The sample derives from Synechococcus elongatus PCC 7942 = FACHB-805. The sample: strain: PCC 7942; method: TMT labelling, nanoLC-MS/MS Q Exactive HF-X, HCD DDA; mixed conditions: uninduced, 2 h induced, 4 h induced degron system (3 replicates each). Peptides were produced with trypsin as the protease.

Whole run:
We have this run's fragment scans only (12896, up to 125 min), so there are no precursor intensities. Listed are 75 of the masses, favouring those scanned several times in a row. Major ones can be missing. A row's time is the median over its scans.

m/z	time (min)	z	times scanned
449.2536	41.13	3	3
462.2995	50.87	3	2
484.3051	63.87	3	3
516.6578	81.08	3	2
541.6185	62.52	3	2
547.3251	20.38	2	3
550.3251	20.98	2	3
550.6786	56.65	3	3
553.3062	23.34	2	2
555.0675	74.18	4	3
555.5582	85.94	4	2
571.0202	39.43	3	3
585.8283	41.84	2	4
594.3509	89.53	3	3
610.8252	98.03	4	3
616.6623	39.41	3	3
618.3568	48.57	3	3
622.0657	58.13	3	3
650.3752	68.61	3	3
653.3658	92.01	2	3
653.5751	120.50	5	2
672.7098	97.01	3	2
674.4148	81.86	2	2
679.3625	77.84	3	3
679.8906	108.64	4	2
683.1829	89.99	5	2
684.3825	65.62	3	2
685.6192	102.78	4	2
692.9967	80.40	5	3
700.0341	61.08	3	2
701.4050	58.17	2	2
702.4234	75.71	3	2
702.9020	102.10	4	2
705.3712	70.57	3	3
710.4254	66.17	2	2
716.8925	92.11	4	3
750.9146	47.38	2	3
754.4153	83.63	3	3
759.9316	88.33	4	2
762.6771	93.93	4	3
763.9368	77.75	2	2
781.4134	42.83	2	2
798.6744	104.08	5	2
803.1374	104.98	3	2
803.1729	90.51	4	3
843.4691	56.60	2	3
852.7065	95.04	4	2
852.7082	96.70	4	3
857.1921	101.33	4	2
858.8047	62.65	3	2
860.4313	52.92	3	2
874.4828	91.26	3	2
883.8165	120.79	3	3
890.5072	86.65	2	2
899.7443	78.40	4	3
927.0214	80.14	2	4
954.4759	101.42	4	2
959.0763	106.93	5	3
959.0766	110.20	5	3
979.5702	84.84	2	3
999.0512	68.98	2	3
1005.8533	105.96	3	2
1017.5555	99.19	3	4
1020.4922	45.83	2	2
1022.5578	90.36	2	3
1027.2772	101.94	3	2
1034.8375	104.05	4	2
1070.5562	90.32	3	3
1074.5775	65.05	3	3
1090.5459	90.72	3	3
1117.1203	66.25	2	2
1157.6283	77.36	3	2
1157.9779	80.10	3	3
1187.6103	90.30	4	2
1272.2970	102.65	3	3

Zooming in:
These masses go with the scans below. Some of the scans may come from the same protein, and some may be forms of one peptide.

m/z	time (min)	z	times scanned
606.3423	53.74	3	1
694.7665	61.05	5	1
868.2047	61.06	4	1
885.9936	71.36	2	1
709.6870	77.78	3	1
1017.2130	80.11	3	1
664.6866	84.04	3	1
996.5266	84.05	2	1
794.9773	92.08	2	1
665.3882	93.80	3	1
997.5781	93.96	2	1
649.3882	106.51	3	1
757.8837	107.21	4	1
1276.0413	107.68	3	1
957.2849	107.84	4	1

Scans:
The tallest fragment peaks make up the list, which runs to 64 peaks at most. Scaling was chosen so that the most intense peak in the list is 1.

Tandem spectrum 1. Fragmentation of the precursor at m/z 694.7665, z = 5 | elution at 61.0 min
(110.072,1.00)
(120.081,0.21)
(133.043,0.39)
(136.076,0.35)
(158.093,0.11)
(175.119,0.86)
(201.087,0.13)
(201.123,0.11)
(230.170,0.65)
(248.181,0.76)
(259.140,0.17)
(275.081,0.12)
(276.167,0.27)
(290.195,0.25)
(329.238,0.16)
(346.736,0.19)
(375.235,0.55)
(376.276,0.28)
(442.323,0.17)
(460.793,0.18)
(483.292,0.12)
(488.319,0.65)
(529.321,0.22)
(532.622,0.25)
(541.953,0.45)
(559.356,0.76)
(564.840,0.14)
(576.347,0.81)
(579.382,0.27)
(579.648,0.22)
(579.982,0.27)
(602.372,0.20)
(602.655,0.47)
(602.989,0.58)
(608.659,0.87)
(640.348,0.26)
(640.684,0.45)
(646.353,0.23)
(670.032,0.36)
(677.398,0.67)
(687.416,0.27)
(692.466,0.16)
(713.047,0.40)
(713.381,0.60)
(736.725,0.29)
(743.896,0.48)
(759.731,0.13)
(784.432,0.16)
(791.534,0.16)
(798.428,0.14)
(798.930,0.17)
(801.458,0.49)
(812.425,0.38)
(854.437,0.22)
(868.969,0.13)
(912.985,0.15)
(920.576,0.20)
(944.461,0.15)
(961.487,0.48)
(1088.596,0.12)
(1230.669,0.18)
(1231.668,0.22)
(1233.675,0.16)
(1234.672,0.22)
Fragment annotation:
- y1 +R, 175.119
- y2 +T, 276.167
- y3 +V, 375.235
- y4 +I, 488.319
- y5 +A, 559.356
- y6 +Q, 687.416
- y7 +N, 801.458
- y8 +C(cam), 961.487
- b1 +(tmt)-V, 329.238
- b2 +I, 442.323
- b3 +H, 579.382
- b3^2, 290.195
- b4 +L, 692.466
- b4^2, 346.736
- b5 +V, 791.534
- b6 +E, 920.576
- b6^2, 460.793
- b7^2 +H, 529.321
- b8^2 +A, 564.840
- b11^2 +END, 743.896
- b12^2 +H, 812.425
- b12^3, 541.953
- b13^2 +L, 868.969
- b13^3, 579.648
- b14^3 +S, 608.659
- b15^3 +L, 646.353
- b16^3 +A, 670.032
- b17^3 +E, 713.047
- b18^3 +A, 736.725
- y1-NH3, 158.093
- y2-NH3, 259.140
- y7-NH3, 784.432
- y8-NH3, 944.461
- int. AE, 201.087
- int. LS, 201.123
- int. C(cam)N, 275.081
- imm H, 110.072
- imm C(cam), 133.043
- whole tag, 230.170
- b13^3 isotope, 579.982
- b17^3 isotope, 713.381
Interpretation: (tmt)-VIHLVEHAENDHLSLAEASTLC(cam)NQAIVTR, probability 0.99
From: DNA recombination-mediator protein A (Synpcc7942_0864, Q31PX5)

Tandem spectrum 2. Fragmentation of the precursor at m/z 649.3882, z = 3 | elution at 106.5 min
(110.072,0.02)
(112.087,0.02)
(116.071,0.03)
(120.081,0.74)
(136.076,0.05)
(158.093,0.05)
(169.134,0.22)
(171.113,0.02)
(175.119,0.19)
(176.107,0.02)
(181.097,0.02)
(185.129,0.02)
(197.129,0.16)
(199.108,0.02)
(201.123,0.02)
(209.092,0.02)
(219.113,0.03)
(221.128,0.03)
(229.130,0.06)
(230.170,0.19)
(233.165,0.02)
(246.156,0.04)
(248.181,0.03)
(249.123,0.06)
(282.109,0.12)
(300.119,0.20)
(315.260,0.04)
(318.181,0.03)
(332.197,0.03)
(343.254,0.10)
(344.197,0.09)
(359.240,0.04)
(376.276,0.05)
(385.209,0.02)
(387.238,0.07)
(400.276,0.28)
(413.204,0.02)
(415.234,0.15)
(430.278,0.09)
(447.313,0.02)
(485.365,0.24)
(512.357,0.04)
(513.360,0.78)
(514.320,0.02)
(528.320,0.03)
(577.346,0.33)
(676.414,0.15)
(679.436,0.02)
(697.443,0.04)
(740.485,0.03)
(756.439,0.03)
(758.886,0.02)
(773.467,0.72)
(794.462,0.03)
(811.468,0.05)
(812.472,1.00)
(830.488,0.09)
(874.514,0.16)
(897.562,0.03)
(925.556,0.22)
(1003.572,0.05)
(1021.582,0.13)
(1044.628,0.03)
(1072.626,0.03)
Fragment annotation:
- y1 +R, 175.119
- y2 +A, 246.156
- y3 +I, 359.240
- y4 +A, 430.278
- y5 +F, 577.346
- y6 +V, 676.414
- y7 +P, 773.467
- y7^2, 387.238
- y8 +T, 874.514
- y9 +F, 1021.582
- b1 +(tmt)-L, 343.254
- b2 +G, 400.276
- b3 +I, 513.360
- b5 +PS, 697.443
- b6 +D, 812.472
- b7 +L, 925.556
- b8 +F, 1072.626
- y1-NH3, 158.093
- y2-NH3, 229.130
- y7-NH3, 756.439
- y9-H2O, 1003.572
- b5-H2O, 679.436
- b6-H2O, 794.462
- a1, 315.260
- a3, 485.365
- a7, 897.562
- a8, 1044.628
- int. PV-CO, 169.134
- int. GI, 171.113
- int. TP-H2O, 181.097
- int. AI, 185.129
- int. PV, 197.129
- int. TP, 199.108
- int. FA, 219.113
- int. FT-CO, 221.128
- int. FT, 249.123
- int. PSD-H2O, 282.109
- int. PSD, 300.119
- int. VFA, 318.181
- int. FAI, 332.197
- int. PVF, 344.197
- int. IPSD, 413.204
- int. PVFA, 415.234
- int. PVFAI, 528.320
- imm R-NH3, 112.087
- imm F, 120.081
- whole tag, 230.170
Interpretation: (tmt)-LGIPSDLFTPVFAIAR, probability 0.90
From: Citrate synthase (Synpcc7942_0612, Q31QM5)

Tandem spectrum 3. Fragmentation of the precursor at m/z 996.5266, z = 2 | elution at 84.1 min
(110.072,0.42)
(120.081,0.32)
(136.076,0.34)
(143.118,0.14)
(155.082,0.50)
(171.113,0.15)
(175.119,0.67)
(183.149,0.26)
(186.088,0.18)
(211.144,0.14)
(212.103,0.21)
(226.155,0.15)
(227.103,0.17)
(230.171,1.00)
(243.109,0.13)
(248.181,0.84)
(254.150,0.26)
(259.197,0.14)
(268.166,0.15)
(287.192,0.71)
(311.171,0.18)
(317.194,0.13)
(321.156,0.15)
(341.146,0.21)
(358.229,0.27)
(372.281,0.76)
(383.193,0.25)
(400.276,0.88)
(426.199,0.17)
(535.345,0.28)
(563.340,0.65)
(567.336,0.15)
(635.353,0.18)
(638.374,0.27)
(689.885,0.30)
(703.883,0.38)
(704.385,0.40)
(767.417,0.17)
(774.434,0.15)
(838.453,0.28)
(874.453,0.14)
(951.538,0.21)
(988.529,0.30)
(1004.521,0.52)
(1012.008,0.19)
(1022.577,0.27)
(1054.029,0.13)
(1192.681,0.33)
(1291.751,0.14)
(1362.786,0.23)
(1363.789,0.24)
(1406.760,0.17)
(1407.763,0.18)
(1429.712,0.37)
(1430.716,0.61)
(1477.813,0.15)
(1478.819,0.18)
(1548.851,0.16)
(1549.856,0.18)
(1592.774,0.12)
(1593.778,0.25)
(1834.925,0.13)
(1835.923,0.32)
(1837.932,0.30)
Fragment annotation:
- y1 +R, 175.119
- y8, 1004.521
- y12, 1429.712
- y13 +Y, 1592.774
- b1 +(tmt)-G, 287.192
- b2 +I, 400.276
- b3 +Y, 563.340
- b5 +PN, 774.434
- b7 +VD, 988.529
- y2-NH3, 321.156
- a1, 259.197
- a2, 372.281
- a3, 535.345
- int. PNV, 311.171
- int. PNVD, 426.199
- imm F, 120.081
- imm Y, 136.076
- whole tag, 230.171
- y12 isotope, 1430.716
Interpretation: (tmt)-GIYPNVDFYSGLVYR, probability 0.90
From: Citrate synthase (Synpcc7942_0612, Q31QM5)

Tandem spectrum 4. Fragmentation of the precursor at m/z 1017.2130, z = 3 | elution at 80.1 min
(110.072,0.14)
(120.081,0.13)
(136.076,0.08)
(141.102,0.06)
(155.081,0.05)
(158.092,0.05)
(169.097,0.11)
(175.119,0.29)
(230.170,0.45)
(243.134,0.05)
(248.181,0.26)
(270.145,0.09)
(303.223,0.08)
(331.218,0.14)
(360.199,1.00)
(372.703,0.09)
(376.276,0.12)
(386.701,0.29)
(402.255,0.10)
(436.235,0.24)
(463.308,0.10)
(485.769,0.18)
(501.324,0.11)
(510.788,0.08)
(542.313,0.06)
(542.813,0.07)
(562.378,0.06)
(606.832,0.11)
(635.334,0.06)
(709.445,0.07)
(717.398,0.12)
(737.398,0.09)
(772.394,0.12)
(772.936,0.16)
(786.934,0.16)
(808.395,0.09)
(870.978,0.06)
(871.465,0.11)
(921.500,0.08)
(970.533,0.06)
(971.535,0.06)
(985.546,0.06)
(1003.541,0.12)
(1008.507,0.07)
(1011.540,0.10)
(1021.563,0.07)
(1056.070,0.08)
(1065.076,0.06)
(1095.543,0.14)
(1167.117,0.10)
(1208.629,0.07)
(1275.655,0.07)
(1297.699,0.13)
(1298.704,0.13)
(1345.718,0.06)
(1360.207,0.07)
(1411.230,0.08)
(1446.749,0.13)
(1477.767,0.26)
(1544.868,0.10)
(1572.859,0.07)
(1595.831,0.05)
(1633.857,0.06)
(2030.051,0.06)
Fragment annotation:
- y1 +R, 175.119
- y3 +GQ, 360.199
- y7, 808.395
- y9 +SI, 1008.507
- y10 +S, 1095.543
- y11 +L, 1208.629
- y14 +PAT, 1477.767
- y16 +GV, 1633.857
- y20, 2030.051
- y22^2 +FR, 1167.117
- y26^2, 1360.207
- b1 +(tmt)-T, 331.218
- b2 +A, 402.255
- b3 +V, 501.324
- b5 +SE, 717.398
- b7^2 +FR, 510.788
- b12^2, 737.398
- b13 +V, 1572.859
- b13^2, 786.934
- b15^2 +PA, 870.978
- b16^2 +T, 921.500
- b18^2 +LS, 1021.563
- b19^2 +S, 1065.076
- b24^2, 1345.718
- y1-NH3, 158.092
- b7-NH3, 1003.541
- b19-H2O^2, 1056.070
- a1, 303.223
- a13, 1544.868
- p-NH3^3, 1011.540
- int. PA-CO, 141.102
- int. PG, 155.081
- int. PA, 169.097
- int. LE, 243.134
- int. PAT, 270.145
- imm F, 120.081
- whole tag, 230.170
Interpretation: (tmt)-TAVSEFRPGLEGVPATLSSISFVDGQR, probability 0.99
From: Citrate synthase (Synpcc7942_0612, Q31QM5)

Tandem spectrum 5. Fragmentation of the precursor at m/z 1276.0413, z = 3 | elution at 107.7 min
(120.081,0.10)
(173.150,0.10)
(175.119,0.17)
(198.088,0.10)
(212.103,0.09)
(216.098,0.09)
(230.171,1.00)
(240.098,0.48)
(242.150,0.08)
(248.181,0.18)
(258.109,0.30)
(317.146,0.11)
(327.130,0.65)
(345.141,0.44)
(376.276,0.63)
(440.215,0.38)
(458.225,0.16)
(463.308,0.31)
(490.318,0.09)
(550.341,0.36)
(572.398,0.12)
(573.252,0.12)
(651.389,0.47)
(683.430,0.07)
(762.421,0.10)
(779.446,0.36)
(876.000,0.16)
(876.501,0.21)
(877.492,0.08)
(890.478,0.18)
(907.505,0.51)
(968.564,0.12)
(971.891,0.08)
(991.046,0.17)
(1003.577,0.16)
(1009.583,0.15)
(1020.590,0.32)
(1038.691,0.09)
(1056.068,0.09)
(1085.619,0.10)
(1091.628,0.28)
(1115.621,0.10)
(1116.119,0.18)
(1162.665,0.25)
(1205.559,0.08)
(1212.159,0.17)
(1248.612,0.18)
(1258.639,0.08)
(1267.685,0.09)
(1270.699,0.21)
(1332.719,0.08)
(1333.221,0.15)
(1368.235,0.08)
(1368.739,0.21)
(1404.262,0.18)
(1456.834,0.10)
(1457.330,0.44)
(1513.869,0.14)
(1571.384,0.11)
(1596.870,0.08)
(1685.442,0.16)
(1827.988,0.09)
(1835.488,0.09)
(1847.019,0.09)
Fragment annotation:
- y1 +K(tmt), 376.276
- y2 +S, 463.308
- y3 +S, 550.341
- y4 +T, 651.389
- y5 +Q, 779.446
- y6 +Q, 907.505
- y7 +I, 1020.590
- y8 +A, 1091.628
- y9 +A, 1162.665
- y18^2, 1115.621
- y22^2, 1456.834
- b2 +(ac)-SQ, 258.109
- b3 +S, 345.141
- b4 +I, 458.225
- b5 +D, 573.252
- b12, 1596.870
- b15^2 +RID, 991.046
- b21^2, 1332.719
- b22^2 +A, 1368.235
- y5-NH3, 762.421
- y6-NH3, 890.478
- y15-H2O, 1827.988
- b2-H2O, 240.098
- b3-H2O, 327.130
- b4-H2O, 440.215
- a3, 317.146
- int. QS-H2O, 198.088
- int. QS, 216.098
- int. IQ, 242.150
- int. DIPK(tmt), 683.430
- whole tag, 230.171
- y18^2 isotope, 1116.119
- b21^2 isotope, 1333.221
- b22^2 isotope, 1368.739
Interpretation: (ac)-SQSIDLDIPK(tmt)LDRIDELAQELAAIQQTSSK(tmt), probability 0.99
From: DNA recombination-mediator protein A (Synpcc7942_0864, Q31PX5)

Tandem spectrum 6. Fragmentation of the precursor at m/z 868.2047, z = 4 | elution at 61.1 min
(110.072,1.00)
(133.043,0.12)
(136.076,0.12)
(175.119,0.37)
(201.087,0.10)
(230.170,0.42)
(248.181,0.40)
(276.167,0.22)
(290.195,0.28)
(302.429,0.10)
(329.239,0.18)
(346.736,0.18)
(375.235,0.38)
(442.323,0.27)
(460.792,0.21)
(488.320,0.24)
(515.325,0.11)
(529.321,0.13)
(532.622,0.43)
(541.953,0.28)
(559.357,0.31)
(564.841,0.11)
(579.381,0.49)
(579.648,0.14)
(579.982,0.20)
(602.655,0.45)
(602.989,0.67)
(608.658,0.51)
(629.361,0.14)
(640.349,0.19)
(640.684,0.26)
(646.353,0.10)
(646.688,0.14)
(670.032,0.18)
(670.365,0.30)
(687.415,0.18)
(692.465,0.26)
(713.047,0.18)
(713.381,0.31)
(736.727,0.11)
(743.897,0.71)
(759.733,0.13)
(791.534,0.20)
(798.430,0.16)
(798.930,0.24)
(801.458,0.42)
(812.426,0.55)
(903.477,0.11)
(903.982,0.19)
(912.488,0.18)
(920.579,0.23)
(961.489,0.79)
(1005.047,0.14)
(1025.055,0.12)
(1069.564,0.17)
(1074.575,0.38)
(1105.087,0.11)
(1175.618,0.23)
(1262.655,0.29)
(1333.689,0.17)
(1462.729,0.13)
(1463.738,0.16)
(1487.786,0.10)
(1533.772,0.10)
The same neutral mass as scan 1, in a different charge state and at about the same time. Shared peaks include scan 1's y1, y2, y3, y4, y5, y6, y7 and y8.
Fragment annotation:
- y1 +R, 175.119
- y2 +T, 276.167
- y3 +V, 375.235
- y4 +I, 488.320
- y5 +A, 559.357
- y6 +Q, 687.415
- y7 +N, 801.458
- y8 +C(cam), 961.489
- y9 +L, 1074.575
- y10 +T, 1175.618
- y11 +S, 1262.655
- y12 +A, 1333.689
- y13 +E, 1462.729
- y14 +A, 1533.772
- b1 +(tmt)-V, 329.239
- b2 +I, 442.323
- b3 +H, 579.381
- b3^2, 290.195
- b4 +L, 692.465
- b4^2, 346.736
- b5 +V, 791.534
- b6 +E, 920.579
- b6^2, 460.792
- b7^2 +H, 529.321
- b8^2 +A, 564.841
- b9^2 +E, 629.361
- b11^2 +ND, 743.897
- b12^2 +H, 812.426
- b12^3, 541.953
- b13^3 +L, 579.648
- b14^2 +S, 912.488
- b14^3, 608.658
- b15^3 +L, 646.353
- b16^3 +A, 670.032
- b17^3 +E, 713.047
- b18^3 +A, 736.727
- b14-H2O^2, 903.477
- int. AE, 201.087
- imm H, 110.072
- imm C(cam), 133.043
- whole tag, 230.170
- b13^3 isotope, 579.982
- b15^3 isotope, 646.688
- b16^3 isotope, 670.365
- b17^3 isotope, 713.381
- b14-H2O^2 isotope, 903.982
- y13 isotope, 1463.738
Interpretation: (tmt)-VIHLVEHAENDHLSLAEASTLC(cam)NQAIVTR, probability 0.99
From: DNA recombination-mediator protein A (Synpcc7942_0864, Q31PX5)

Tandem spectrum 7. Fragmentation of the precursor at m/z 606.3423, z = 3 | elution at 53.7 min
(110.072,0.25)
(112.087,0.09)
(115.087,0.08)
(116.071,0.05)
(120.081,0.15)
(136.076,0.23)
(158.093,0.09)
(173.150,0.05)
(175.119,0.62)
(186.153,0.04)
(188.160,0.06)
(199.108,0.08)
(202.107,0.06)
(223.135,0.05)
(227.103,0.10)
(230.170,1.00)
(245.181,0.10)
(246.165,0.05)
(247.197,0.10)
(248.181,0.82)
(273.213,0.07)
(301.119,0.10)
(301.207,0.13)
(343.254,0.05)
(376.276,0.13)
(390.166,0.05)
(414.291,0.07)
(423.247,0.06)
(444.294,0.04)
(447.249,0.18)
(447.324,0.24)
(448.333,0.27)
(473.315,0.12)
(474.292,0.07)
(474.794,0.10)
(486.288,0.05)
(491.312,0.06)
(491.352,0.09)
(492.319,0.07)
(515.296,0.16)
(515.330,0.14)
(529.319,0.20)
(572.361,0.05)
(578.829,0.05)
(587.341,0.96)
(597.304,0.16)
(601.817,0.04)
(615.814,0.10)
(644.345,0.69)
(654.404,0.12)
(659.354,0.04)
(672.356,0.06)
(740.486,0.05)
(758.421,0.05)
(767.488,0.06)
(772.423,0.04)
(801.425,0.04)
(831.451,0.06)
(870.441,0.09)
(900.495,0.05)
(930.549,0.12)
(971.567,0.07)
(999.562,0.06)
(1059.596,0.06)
Fragment annotation:
- y1 +R, 175.119
- y4 +AVV, 444.294
- y5 +A, 515.330
- y8^2 +YIR, 474.292
- y10^2 +PE, 587.341
- b1 +(tmt)-A, 301.207
- b2 +L, 414.291
- b3 +D, 529.319
- b4 +D, 644.345
- b6 +PE, 870.441
- b12^2, 772.423
- y1-NH3, 158.093
- y6-NH3, 654.404
- y7-NH3, 767.488
- y8-NH3, 930.549
- y9-NH3, 1059.596
- y10-NH3^2, 578.829
- a1, 273.213
- int. PE-CO, 199.108
- int. PE, 227.103
- int. PEY, 390.166
- int. PEYIR, 659.354
- imm R-NH3, 112.087
- imm Y, 136.076
- whole tag, 230.170
Interpretation: (tmt)-ALDDPEYIRAAVVR, probability 0.99
From: Citrate synthase (Synpcc7942_0612, Q31QM5)

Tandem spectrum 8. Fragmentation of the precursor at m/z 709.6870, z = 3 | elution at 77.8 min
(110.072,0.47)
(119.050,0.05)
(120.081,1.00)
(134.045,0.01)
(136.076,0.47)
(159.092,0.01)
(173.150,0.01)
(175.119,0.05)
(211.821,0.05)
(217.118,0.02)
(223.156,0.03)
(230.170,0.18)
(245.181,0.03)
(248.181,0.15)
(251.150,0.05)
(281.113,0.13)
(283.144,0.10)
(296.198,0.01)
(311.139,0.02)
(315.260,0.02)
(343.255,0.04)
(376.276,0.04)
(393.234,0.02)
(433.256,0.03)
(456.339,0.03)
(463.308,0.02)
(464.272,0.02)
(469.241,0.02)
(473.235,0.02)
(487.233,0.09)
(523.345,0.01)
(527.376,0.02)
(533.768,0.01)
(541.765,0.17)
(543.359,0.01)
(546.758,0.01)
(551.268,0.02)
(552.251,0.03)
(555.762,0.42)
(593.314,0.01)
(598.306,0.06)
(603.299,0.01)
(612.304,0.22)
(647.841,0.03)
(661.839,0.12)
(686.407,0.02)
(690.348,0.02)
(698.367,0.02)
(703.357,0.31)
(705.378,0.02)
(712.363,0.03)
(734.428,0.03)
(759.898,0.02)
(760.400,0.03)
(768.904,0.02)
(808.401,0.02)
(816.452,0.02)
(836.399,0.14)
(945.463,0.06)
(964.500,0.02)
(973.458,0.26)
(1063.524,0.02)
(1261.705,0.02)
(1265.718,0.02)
Fragment annotation:
- y1 +D, 134.045
- y2 +F, 281.113
- b1 +(tmt)-Y, 393.234
- b2 +A, 464.272
- b3 +E, 593.314
- b5 +DQ, 836.399
- b6 +H, 973.458
- b6^2, 487.233
- b7^2 +H, 555.762
- b8^2 +L, 612.304
- b9^2 +V, 661.839
- b10^2 +T, 712.363
- b11^2 +L, 768.904
- b7-H2O^2, 546.758
- b8-H2O^2, 603.299
- b10-H2O^2, 703.357
- b11-H2O^2, 759.898
- a5, 808.401
- a6, 945.463
- int. HL-CO, 223.156
- int. HL, 251.150
- int. FY-CO, 283.144
- int. FY, 311.139
- imm H, 110.072
- imm F, 120.081
- imm Y, 136.076
- whole tag, 230.170
- b11-H2O^2 isotope, 760.400
Interpretation: (tmt)-YAEDQHHLVTLFYFD, probability 0.99
From: DNA recombination-mediator protein A (Synpcc7942_0864, Q31PX5)

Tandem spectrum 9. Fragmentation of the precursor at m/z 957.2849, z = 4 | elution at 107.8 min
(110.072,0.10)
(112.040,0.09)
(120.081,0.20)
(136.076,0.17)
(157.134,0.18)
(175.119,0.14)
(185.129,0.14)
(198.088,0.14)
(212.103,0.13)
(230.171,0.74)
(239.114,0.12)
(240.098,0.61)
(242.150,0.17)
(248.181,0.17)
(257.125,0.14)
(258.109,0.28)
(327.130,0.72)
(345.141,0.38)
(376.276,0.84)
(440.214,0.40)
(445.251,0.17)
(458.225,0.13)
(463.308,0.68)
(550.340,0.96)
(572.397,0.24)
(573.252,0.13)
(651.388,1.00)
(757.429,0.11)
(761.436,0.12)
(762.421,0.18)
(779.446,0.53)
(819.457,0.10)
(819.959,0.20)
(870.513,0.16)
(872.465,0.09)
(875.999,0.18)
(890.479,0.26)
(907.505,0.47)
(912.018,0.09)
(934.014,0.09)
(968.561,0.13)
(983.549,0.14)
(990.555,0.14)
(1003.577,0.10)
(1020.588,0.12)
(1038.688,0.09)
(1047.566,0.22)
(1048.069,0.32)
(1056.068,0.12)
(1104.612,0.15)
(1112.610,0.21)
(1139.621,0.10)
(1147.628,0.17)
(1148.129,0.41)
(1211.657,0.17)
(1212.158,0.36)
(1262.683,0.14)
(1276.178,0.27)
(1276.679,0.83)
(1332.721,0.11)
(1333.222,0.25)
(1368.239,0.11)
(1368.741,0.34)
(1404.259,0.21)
Same neutral mass as scan 5, at another charge and at about the same time. Shared peaks include scan 5's b22^2, y1, y2, y3, y4, y5, y6 and y7.
Fragment annotation:
- y1 +K(tmt), 376.276
- y2 +S, 463.308
- y3 +S, 550.340
- y4 +T, 651.388
- y5 +Q, 779.446
- y6 +Q, 907.505
- y7 +I, 1020.588
- b2 +(ac)-SQ, 258.109
- b3 +S, 345.141
- b4 +I, 458.225
- b5 +D, 573.252
- b18^2, 1147.628
- b19^2 +Q, 1211.657
- b20^2 +E, 1276.178
- b21^2 +L, 1332.721
- b22^2 +A, 1368.239
- y5-H2O, 761.436
- y5-NH3, 762.421
- y6-NH3, 890.479
- y6-H2O^2, 445.251
- b2-H2O, 240.098
- b3-H2O, 327.130
- b4-H2O, 440.214
- int. LA-CO, 157.134
- int. LA, 185.129
- int. IQ, 242.150
- int. QQ, 257.125
- whole tag, 230.171
- b18^2 isotope, 1148.129
- b19^2 isotope, 1212.158
- b21^2 isotope, 1333.222
- b22^2 isotope, 1368.741
Interpretation: (ac)-SQSIDLDIPK(tmt)LDRIDELAQELAAIQQTSSK(tmt), probability 0.90
From: DNA recombination-mediator protein A (Synpcc7942_0864, Q31PX5)

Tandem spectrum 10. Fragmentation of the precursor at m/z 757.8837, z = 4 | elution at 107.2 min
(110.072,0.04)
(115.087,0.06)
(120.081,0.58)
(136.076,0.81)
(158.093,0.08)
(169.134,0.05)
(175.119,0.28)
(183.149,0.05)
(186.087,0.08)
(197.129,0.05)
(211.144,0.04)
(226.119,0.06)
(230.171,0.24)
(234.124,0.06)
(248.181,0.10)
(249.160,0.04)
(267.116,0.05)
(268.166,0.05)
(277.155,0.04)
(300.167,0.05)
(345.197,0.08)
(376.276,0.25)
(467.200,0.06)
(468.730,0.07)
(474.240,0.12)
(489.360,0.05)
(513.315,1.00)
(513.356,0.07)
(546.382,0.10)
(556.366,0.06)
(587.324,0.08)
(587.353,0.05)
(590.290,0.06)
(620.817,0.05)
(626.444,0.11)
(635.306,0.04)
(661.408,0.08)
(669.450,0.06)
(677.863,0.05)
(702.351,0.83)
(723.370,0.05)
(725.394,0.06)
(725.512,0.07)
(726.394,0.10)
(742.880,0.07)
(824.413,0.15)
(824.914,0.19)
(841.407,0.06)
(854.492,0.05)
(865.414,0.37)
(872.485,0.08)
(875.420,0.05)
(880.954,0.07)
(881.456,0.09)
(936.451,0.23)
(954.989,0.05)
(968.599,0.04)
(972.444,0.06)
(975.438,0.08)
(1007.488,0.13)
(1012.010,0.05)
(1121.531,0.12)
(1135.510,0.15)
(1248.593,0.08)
Fragment annotation:
- y1 +R, 175.119
- y5, 513.315
- y7 +PD, 725.394
- y11^2, 620.817
- y13^2 +ML, 742.880
- y14^2 +Y, 824.413
- y15^2 +L, 880.954
- b1 +(tmt)-D, 345.197
- b2 +E, 474.240
- b3 +L, 587.324
- b4 +D, 702.351
- b5 +Y, 865.414
- b6 +A, 936.451
- b7 +A, 1007.488
- b8 +N, 1121.531
- y1-NH3, 158.093
- y3-NH3, 300.167
- int. PV-CO, 169.134
- int. AN, 186.087
- int. PV, 197.129
- int. LY-CO, 249.160
- int. PVA, 268.166
- int. LY, 277.155
- imm F, 120.081
- imm Y, 136.076
- whole tag, 230.171
- y14^2 isotope, 824.914
- y15^2 isotope, 881.456
Interpretation: (tmt)-DELDYAANFLYMLTEREPDPVAAR, probability 0.99
From: Citrate synthase (Synpcc7942_0612, Q31QM5)

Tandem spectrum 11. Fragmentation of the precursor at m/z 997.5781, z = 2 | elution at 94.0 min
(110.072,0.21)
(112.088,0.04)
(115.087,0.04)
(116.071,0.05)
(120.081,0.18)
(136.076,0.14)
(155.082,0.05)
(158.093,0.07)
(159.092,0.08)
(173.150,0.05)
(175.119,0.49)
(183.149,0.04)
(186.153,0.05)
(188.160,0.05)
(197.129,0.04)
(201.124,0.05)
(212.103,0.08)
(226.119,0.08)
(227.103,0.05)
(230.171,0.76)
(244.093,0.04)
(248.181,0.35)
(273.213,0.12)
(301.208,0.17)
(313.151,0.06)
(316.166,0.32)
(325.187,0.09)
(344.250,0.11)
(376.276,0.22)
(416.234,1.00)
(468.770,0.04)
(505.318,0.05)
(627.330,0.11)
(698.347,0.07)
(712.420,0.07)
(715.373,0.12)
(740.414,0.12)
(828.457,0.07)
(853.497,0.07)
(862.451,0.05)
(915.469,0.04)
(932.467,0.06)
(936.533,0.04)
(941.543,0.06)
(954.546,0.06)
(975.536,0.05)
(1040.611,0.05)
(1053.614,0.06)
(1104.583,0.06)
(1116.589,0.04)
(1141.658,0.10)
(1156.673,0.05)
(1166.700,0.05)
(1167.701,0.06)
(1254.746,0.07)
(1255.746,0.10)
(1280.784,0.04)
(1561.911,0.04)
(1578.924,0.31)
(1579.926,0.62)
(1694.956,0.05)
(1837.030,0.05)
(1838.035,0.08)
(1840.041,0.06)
Fragment annotation:
- y1 +R, 175.119
- y6, 715.373
- y7 +L, 828.457
- y8 +I, 941.543
- y9 +V, 1040.611
- y10 +T, 1141.658
- y11 +L, 1254.746
- y14 +PNL, 1578.924
- b1 +(tmt)-A, 301.208
- b2 +D, 416.234
- b4 +PN, 627.330
- b5 +L, 740.414
- b6 +L, 853.497
- b7 +T, 954.546
- b8 +V, 1053.614
- b9 +I, 1166.700
- y1-NH3, 158.093
- y6-NH3, 698.347
- b7-H2O, 936.533
- a1, 273.213
- a5, 712.420
- int. TV, 201.124
- int. PN, 212.103
- int. PQ, 226.119
- int. PQS, 313.151
- int. PNL, 325.187
- imm R-NH3, 112.088
- whole tag, 230.171
- b9 isotope, 1167.701
- y11 isotope, 1255.746
Interpretation: (tmt)-ADPNLLTVILPQSLDR, probability 0.99
From: DNA recombination-mediator protein A (Synpcc7942_0864, Q31PX5)

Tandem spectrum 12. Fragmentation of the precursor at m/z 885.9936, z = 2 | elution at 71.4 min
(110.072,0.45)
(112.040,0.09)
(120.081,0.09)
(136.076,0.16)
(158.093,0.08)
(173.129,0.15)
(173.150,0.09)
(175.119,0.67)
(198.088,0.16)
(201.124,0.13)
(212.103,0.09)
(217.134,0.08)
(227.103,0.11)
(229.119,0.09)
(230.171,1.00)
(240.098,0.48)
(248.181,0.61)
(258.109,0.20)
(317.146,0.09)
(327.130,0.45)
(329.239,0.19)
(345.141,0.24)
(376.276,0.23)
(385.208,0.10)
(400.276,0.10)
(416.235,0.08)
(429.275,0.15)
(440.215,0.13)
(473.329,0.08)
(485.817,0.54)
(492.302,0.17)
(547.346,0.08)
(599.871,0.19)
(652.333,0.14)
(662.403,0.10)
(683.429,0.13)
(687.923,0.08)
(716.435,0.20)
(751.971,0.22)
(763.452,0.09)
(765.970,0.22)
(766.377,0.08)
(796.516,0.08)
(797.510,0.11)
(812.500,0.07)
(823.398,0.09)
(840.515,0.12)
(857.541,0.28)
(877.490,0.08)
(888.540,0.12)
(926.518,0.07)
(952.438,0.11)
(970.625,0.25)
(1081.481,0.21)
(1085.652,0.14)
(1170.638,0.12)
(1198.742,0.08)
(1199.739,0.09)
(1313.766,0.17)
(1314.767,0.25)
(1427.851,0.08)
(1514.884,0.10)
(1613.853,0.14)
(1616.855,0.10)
Fragment annotation:
- y1 +R, 175.119
- y5, 857.541
- y6 +I, 970.625
- y6^2, 485.817
- y7 +D, 1085.652
- y8 +L, 1198.742
- y8^2, 599.871
- y9 +D, 1313.766
- b2 +(ac)-SQ, 258.109
- b3 +S, 345.141
- y1-NH3, 158.093
- y5-NH3, 840.515
- b2-H2O, 240.098
- b3-H2O, 327.130
- b4-H2O, 440.215
- a3, 317.146
- int. DIPK(tmt), 683.429
- whole tag, 230.171
- y8 isotope, 1199.739
- y9 isotope, 1314.767
Interpretation: (ac)-SQSIDLDIPK(tmt)LDR, probability 0.99
From: DNA recombination-mediator protein A (Synpcc7942_0864, Q31PX5)

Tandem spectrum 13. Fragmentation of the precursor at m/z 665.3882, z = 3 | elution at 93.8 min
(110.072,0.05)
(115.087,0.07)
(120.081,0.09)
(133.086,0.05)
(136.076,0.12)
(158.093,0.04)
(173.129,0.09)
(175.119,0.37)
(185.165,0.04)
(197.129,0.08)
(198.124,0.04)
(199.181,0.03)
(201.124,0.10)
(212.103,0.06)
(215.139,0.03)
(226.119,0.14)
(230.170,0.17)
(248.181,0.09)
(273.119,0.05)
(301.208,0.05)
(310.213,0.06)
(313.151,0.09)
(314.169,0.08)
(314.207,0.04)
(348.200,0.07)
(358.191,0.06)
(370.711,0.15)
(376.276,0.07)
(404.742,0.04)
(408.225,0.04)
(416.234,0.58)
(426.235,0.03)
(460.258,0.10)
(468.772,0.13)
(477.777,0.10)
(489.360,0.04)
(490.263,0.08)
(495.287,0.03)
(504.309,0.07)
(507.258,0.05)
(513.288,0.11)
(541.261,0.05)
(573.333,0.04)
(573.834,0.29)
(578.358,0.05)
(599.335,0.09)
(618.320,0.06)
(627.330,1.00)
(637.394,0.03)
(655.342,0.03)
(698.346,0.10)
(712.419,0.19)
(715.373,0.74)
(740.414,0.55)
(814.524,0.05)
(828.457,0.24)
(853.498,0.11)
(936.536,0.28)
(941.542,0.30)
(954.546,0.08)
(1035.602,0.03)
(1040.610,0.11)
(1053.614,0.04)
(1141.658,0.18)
The same neutral mass as scan 11, at another charge and at about the same time. Shared peaks include that scan's b7, b8, y1, y6, y7, y8, y9 and y10.
Fragment annotation:
- y1 +R, 175.119
- y4 +SLD, 490.263
- y5 +Q, 618.320
- y6 +P, 715.373
- y6^2, 358.191
- y7 +L, 828.457
- y8 +I, 941.542
- y9 +V, 1040.610
- y10 +T, 1141.658
- b1 +(tmt)-A, 301.208
- b2 +D, 416.234
- b3 +P, 513.288
- b4 +N, 627.330
- b5 +L, 740.414
- b6 +L, 853.498
- b7 +T, 954.546
- b8 +V, 1053.614
- y1-NH3, 158.093
- y2-NH3, 273.119
- y6-NH3, 698.346
- b7-H2O, 936.536
- b8-H2O, 1035.602
- a4, 599.335
- a5, 712.419
- int. TV-CO, 173.129
- int. LT-H2O, 197.129
- int. PQ-CO, 198.124
- int. TV, 201.124
- int. PN, 212.103
- int. LT, 215.139
- int. PQ, 226.119
- int. PQS, 313.151
- int. LTV, 314.207
- int. LPQS, 426.235
- int. PQSLD, 541.261
- whole tag, 230.170
Interpretation: (tmt)-ADPNLLTVILPQSLDR, probability 0.99
From: DNA recombination-mediator protein A (Synpcc7942_0864, Q31PX5)

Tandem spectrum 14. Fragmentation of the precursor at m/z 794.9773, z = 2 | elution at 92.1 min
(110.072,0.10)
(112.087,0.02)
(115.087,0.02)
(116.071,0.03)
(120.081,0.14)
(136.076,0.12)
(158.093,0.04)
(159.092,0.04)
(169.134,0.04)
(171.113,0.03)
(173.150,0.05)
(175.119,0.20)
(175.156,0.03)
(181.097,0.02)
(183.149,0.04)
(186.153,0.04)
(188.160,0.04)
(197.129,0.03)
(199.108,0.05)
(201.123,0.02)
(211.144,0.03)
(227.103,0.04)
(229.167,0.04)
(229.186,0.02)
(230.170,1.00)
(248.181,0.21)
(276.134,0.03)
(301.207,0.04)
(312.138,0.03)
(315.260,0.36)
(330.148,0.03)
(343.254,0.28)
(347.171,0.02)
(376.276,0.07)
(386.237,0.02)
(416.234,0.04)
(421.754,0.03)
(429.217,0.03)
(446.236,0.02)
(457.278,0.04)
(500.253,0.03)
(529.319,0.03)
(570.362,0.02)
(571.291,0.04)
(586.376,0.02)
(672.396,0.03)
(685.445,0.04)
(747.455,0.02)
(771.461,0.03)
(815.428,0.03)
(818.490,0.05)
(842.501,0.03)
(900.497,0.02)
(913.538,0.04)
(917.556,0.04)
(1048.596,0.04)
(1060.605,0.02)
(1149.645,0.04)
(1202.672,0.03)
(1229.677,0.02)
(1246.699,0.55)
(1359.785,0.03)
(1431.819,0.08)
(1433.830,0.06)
Fragment annotation:
- y1 +R, 175.119
- y6, 747.455
- y7 +A, 818.490
- y8 +V, 917.556
- y9 +M, 1048.596
- y10 +T, 1149.645
- y11 +P, 1246.699
- b1 +(tmt)-I, 343.254
- b4 +PTM, 672.396
- b5 +V, 771.461
- b6 +A, 842.501
- b7 +A, 913.538
- b8 +F, 1060.605
- y1-NH3, 158.093
- y11-NH3, 1229.677
- a1, 315.260
- int. VA, 171.113
- int. PT-H2O, 181.097
- int. PT, 199.108
- int. FQ, 276.134
- int. PTM-H2O, 312.138
- int. PTM, 330.148
- int. AFQ, 347.171
- int. PTMV, 429.217
- int. PTMVA, 500.253
- int. PTMVAA, 571.291
- imm R-NH3, 112.087
- imm F, 120.081
- whole tag, 230.170
Interpretation: (tmt)-IPTMVAAFQLIR, probability 0.99
From: Citrate synthase (Synpcc7942_0612, Q31QM5)

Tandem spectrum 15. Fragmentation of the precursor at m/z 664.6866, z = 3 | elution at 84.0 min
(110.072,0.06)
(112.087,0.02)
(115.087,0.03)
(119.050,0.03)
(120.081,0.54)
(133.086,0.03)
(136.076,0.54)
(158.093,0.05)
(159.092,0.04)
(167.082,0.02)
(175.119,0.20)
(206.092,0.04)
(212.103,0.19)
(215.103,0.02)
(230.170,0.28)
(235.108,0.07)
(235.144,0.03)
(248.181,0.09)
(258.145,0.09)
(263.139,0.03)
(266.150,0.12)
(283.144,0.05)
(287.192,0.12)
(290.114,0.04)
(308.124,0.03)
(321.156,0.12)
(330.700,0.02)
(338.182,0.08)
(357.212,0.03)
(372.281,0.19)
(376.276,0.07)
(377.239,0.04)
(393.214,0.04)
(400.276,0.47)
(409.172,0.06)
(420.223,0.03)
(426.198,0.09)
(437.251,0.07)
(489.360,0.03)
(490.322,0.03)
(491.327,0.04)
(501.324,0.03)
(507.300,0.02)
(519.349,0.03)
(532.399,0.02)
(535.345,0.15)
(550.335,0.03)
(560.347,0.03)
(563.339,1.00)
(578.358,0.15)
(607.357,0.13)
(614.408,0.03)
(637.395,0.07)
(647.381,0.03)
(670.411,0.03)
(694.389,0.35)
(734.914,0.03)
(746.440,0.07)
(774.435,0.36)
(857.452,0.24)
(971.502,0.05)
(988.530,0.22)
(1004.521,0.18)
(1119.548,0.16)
The same neutral mass as scan 3, in a different charge state and at about the same time. Recurring here: scan 3's b1, b2, b3, b5, b7, y1 and y8.
Fragment annotation:
- y1 +R, 175.119
- y2 +Y, 338.182
- y3 +V, 437.251
- y4 +L, 550.335
- y5 +G, 607.357
- y6 +S, 694.389
- y7 +Y, 857.452
- y8 +F, 1004.521
- y9 +D, 1119.548
- b1 +(tmt)-G, 287.192
- b2 +I, 400.276
- b3 +Y, 563.339
- b5 +PN, 774.435
- b7 +VD, 988.530
- y1-NH3, 158.093
- y2-NH3, 321.156
- y3-NH3, 420.223
- b7-NH3, 971.502
- a2, 372.281
- a3, 535.345
- a5, 746.440
- int. PN, 212.103
- int. VD, 215.103
- int. VY-CO, 235.144
- int. SGL, 258.145
- int. VY, 263.139
- int. YSG-H2O, 290.114
- int. YSG, 308.124
- int. SGLV, 357.212
- int. PNVD, 426.198
- imm R-NH3, 112.087
- imm F, 120.081
- imm Y, 136.076
- whole tag, 230.170
Interpretation: (tmt)-GIYPNVDFYSGLVYR, probability 0.99
From: Citrate synthase (Synpcc7942_0612, Q31QM5)

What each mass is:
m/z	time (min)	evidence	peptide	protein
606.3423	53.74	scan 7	(tmt)-ALDDPEYIRAAVVR	Citrate synthase (Q31QM5)
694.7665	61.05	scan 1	(tmt)-VIHLVEHAENDHLSLAEASTLC(cam)NQAIVTR	DNA recombination-mediator protein A (Q31PX5)
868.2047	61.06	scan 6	(tmt)-VIHLVEHAENDHLSLAEASTLC(cam)NQAIVTR	DNA recombination-mediator protein A (Q31PX5)
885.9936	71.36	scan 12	(ac)-SQSIDLDIPK(tmt)LDR	DNA recombination-mediator protein A (Q31PX5)
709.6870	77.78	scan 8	(tmt)-YAEDQHHLVTLFYFD	DNA recombination-mediator protein A (Q31PX5)
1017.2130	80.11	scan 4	(tmt)-TAVSEFRPGLEGVPATLSSISFVDGQR	Citrate synthase (Q31QM5)
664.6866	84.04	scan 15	(tmt)-GIYPNVDFYSGLVYR	Citrate synthase (Q31QM5)
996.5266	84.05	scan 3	(tmt)-GIYPNVDFYSGLVYR	Citrate synthase (Q31QM5)
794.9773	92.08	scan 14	(tmt)-IPTMVAAFQLIR	Citrate synthase (Q31QM5)
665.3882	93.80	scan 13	(tmt)-ADPNLLTVILPQSLDR	DNA recombination-mediator protein A (Q31PX5)
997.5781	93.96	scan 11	(tmt)-ADPNLLTVILPQSLDR	DNA recombination-mediator protein A (Q31PX5)
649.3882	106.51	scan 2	(tmt)-LGIPSDLFTPVFAIAR	Citrate synthase (Q31QM5)
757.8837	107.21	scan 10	(tmt)-DELDYAANFLYMLTEREPDPVAAR	Citrate synthase (Q31QM5)
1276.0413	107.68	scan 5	(ac)-SQSIDLDIPK(tmt)LDRIDELAQELAAIQQTSSK(tmt)	DNA recombination-mediator protein A (Q31PX5)
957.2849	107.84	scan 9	(ac)-SQSIDLDIPK(tmt)LDRIDELAQELAAIQQTSSK(tmt)	DNA recombination-mediator protein A (Q31PX5)

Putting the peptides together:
- Scans 1, 5, 6, 8, 9, 11, 12 and 13: 5 peptides of DNA recombination-mediator protein A (Synpcc7942_0864, Q31PX5). These scans cover residues 2-31, 82-97, 109-137 and 158-172 of its 172 residues.
- Scans 2, 3, 4, 7, 10, 14 and 15: 6 peptides of Citrate synthase (Synpcc7942_0612, Q31QM5). These scans cover residues 2-28, 114-127, 132-143, 153-176, 310-324 and 326-341 of its 386 residues.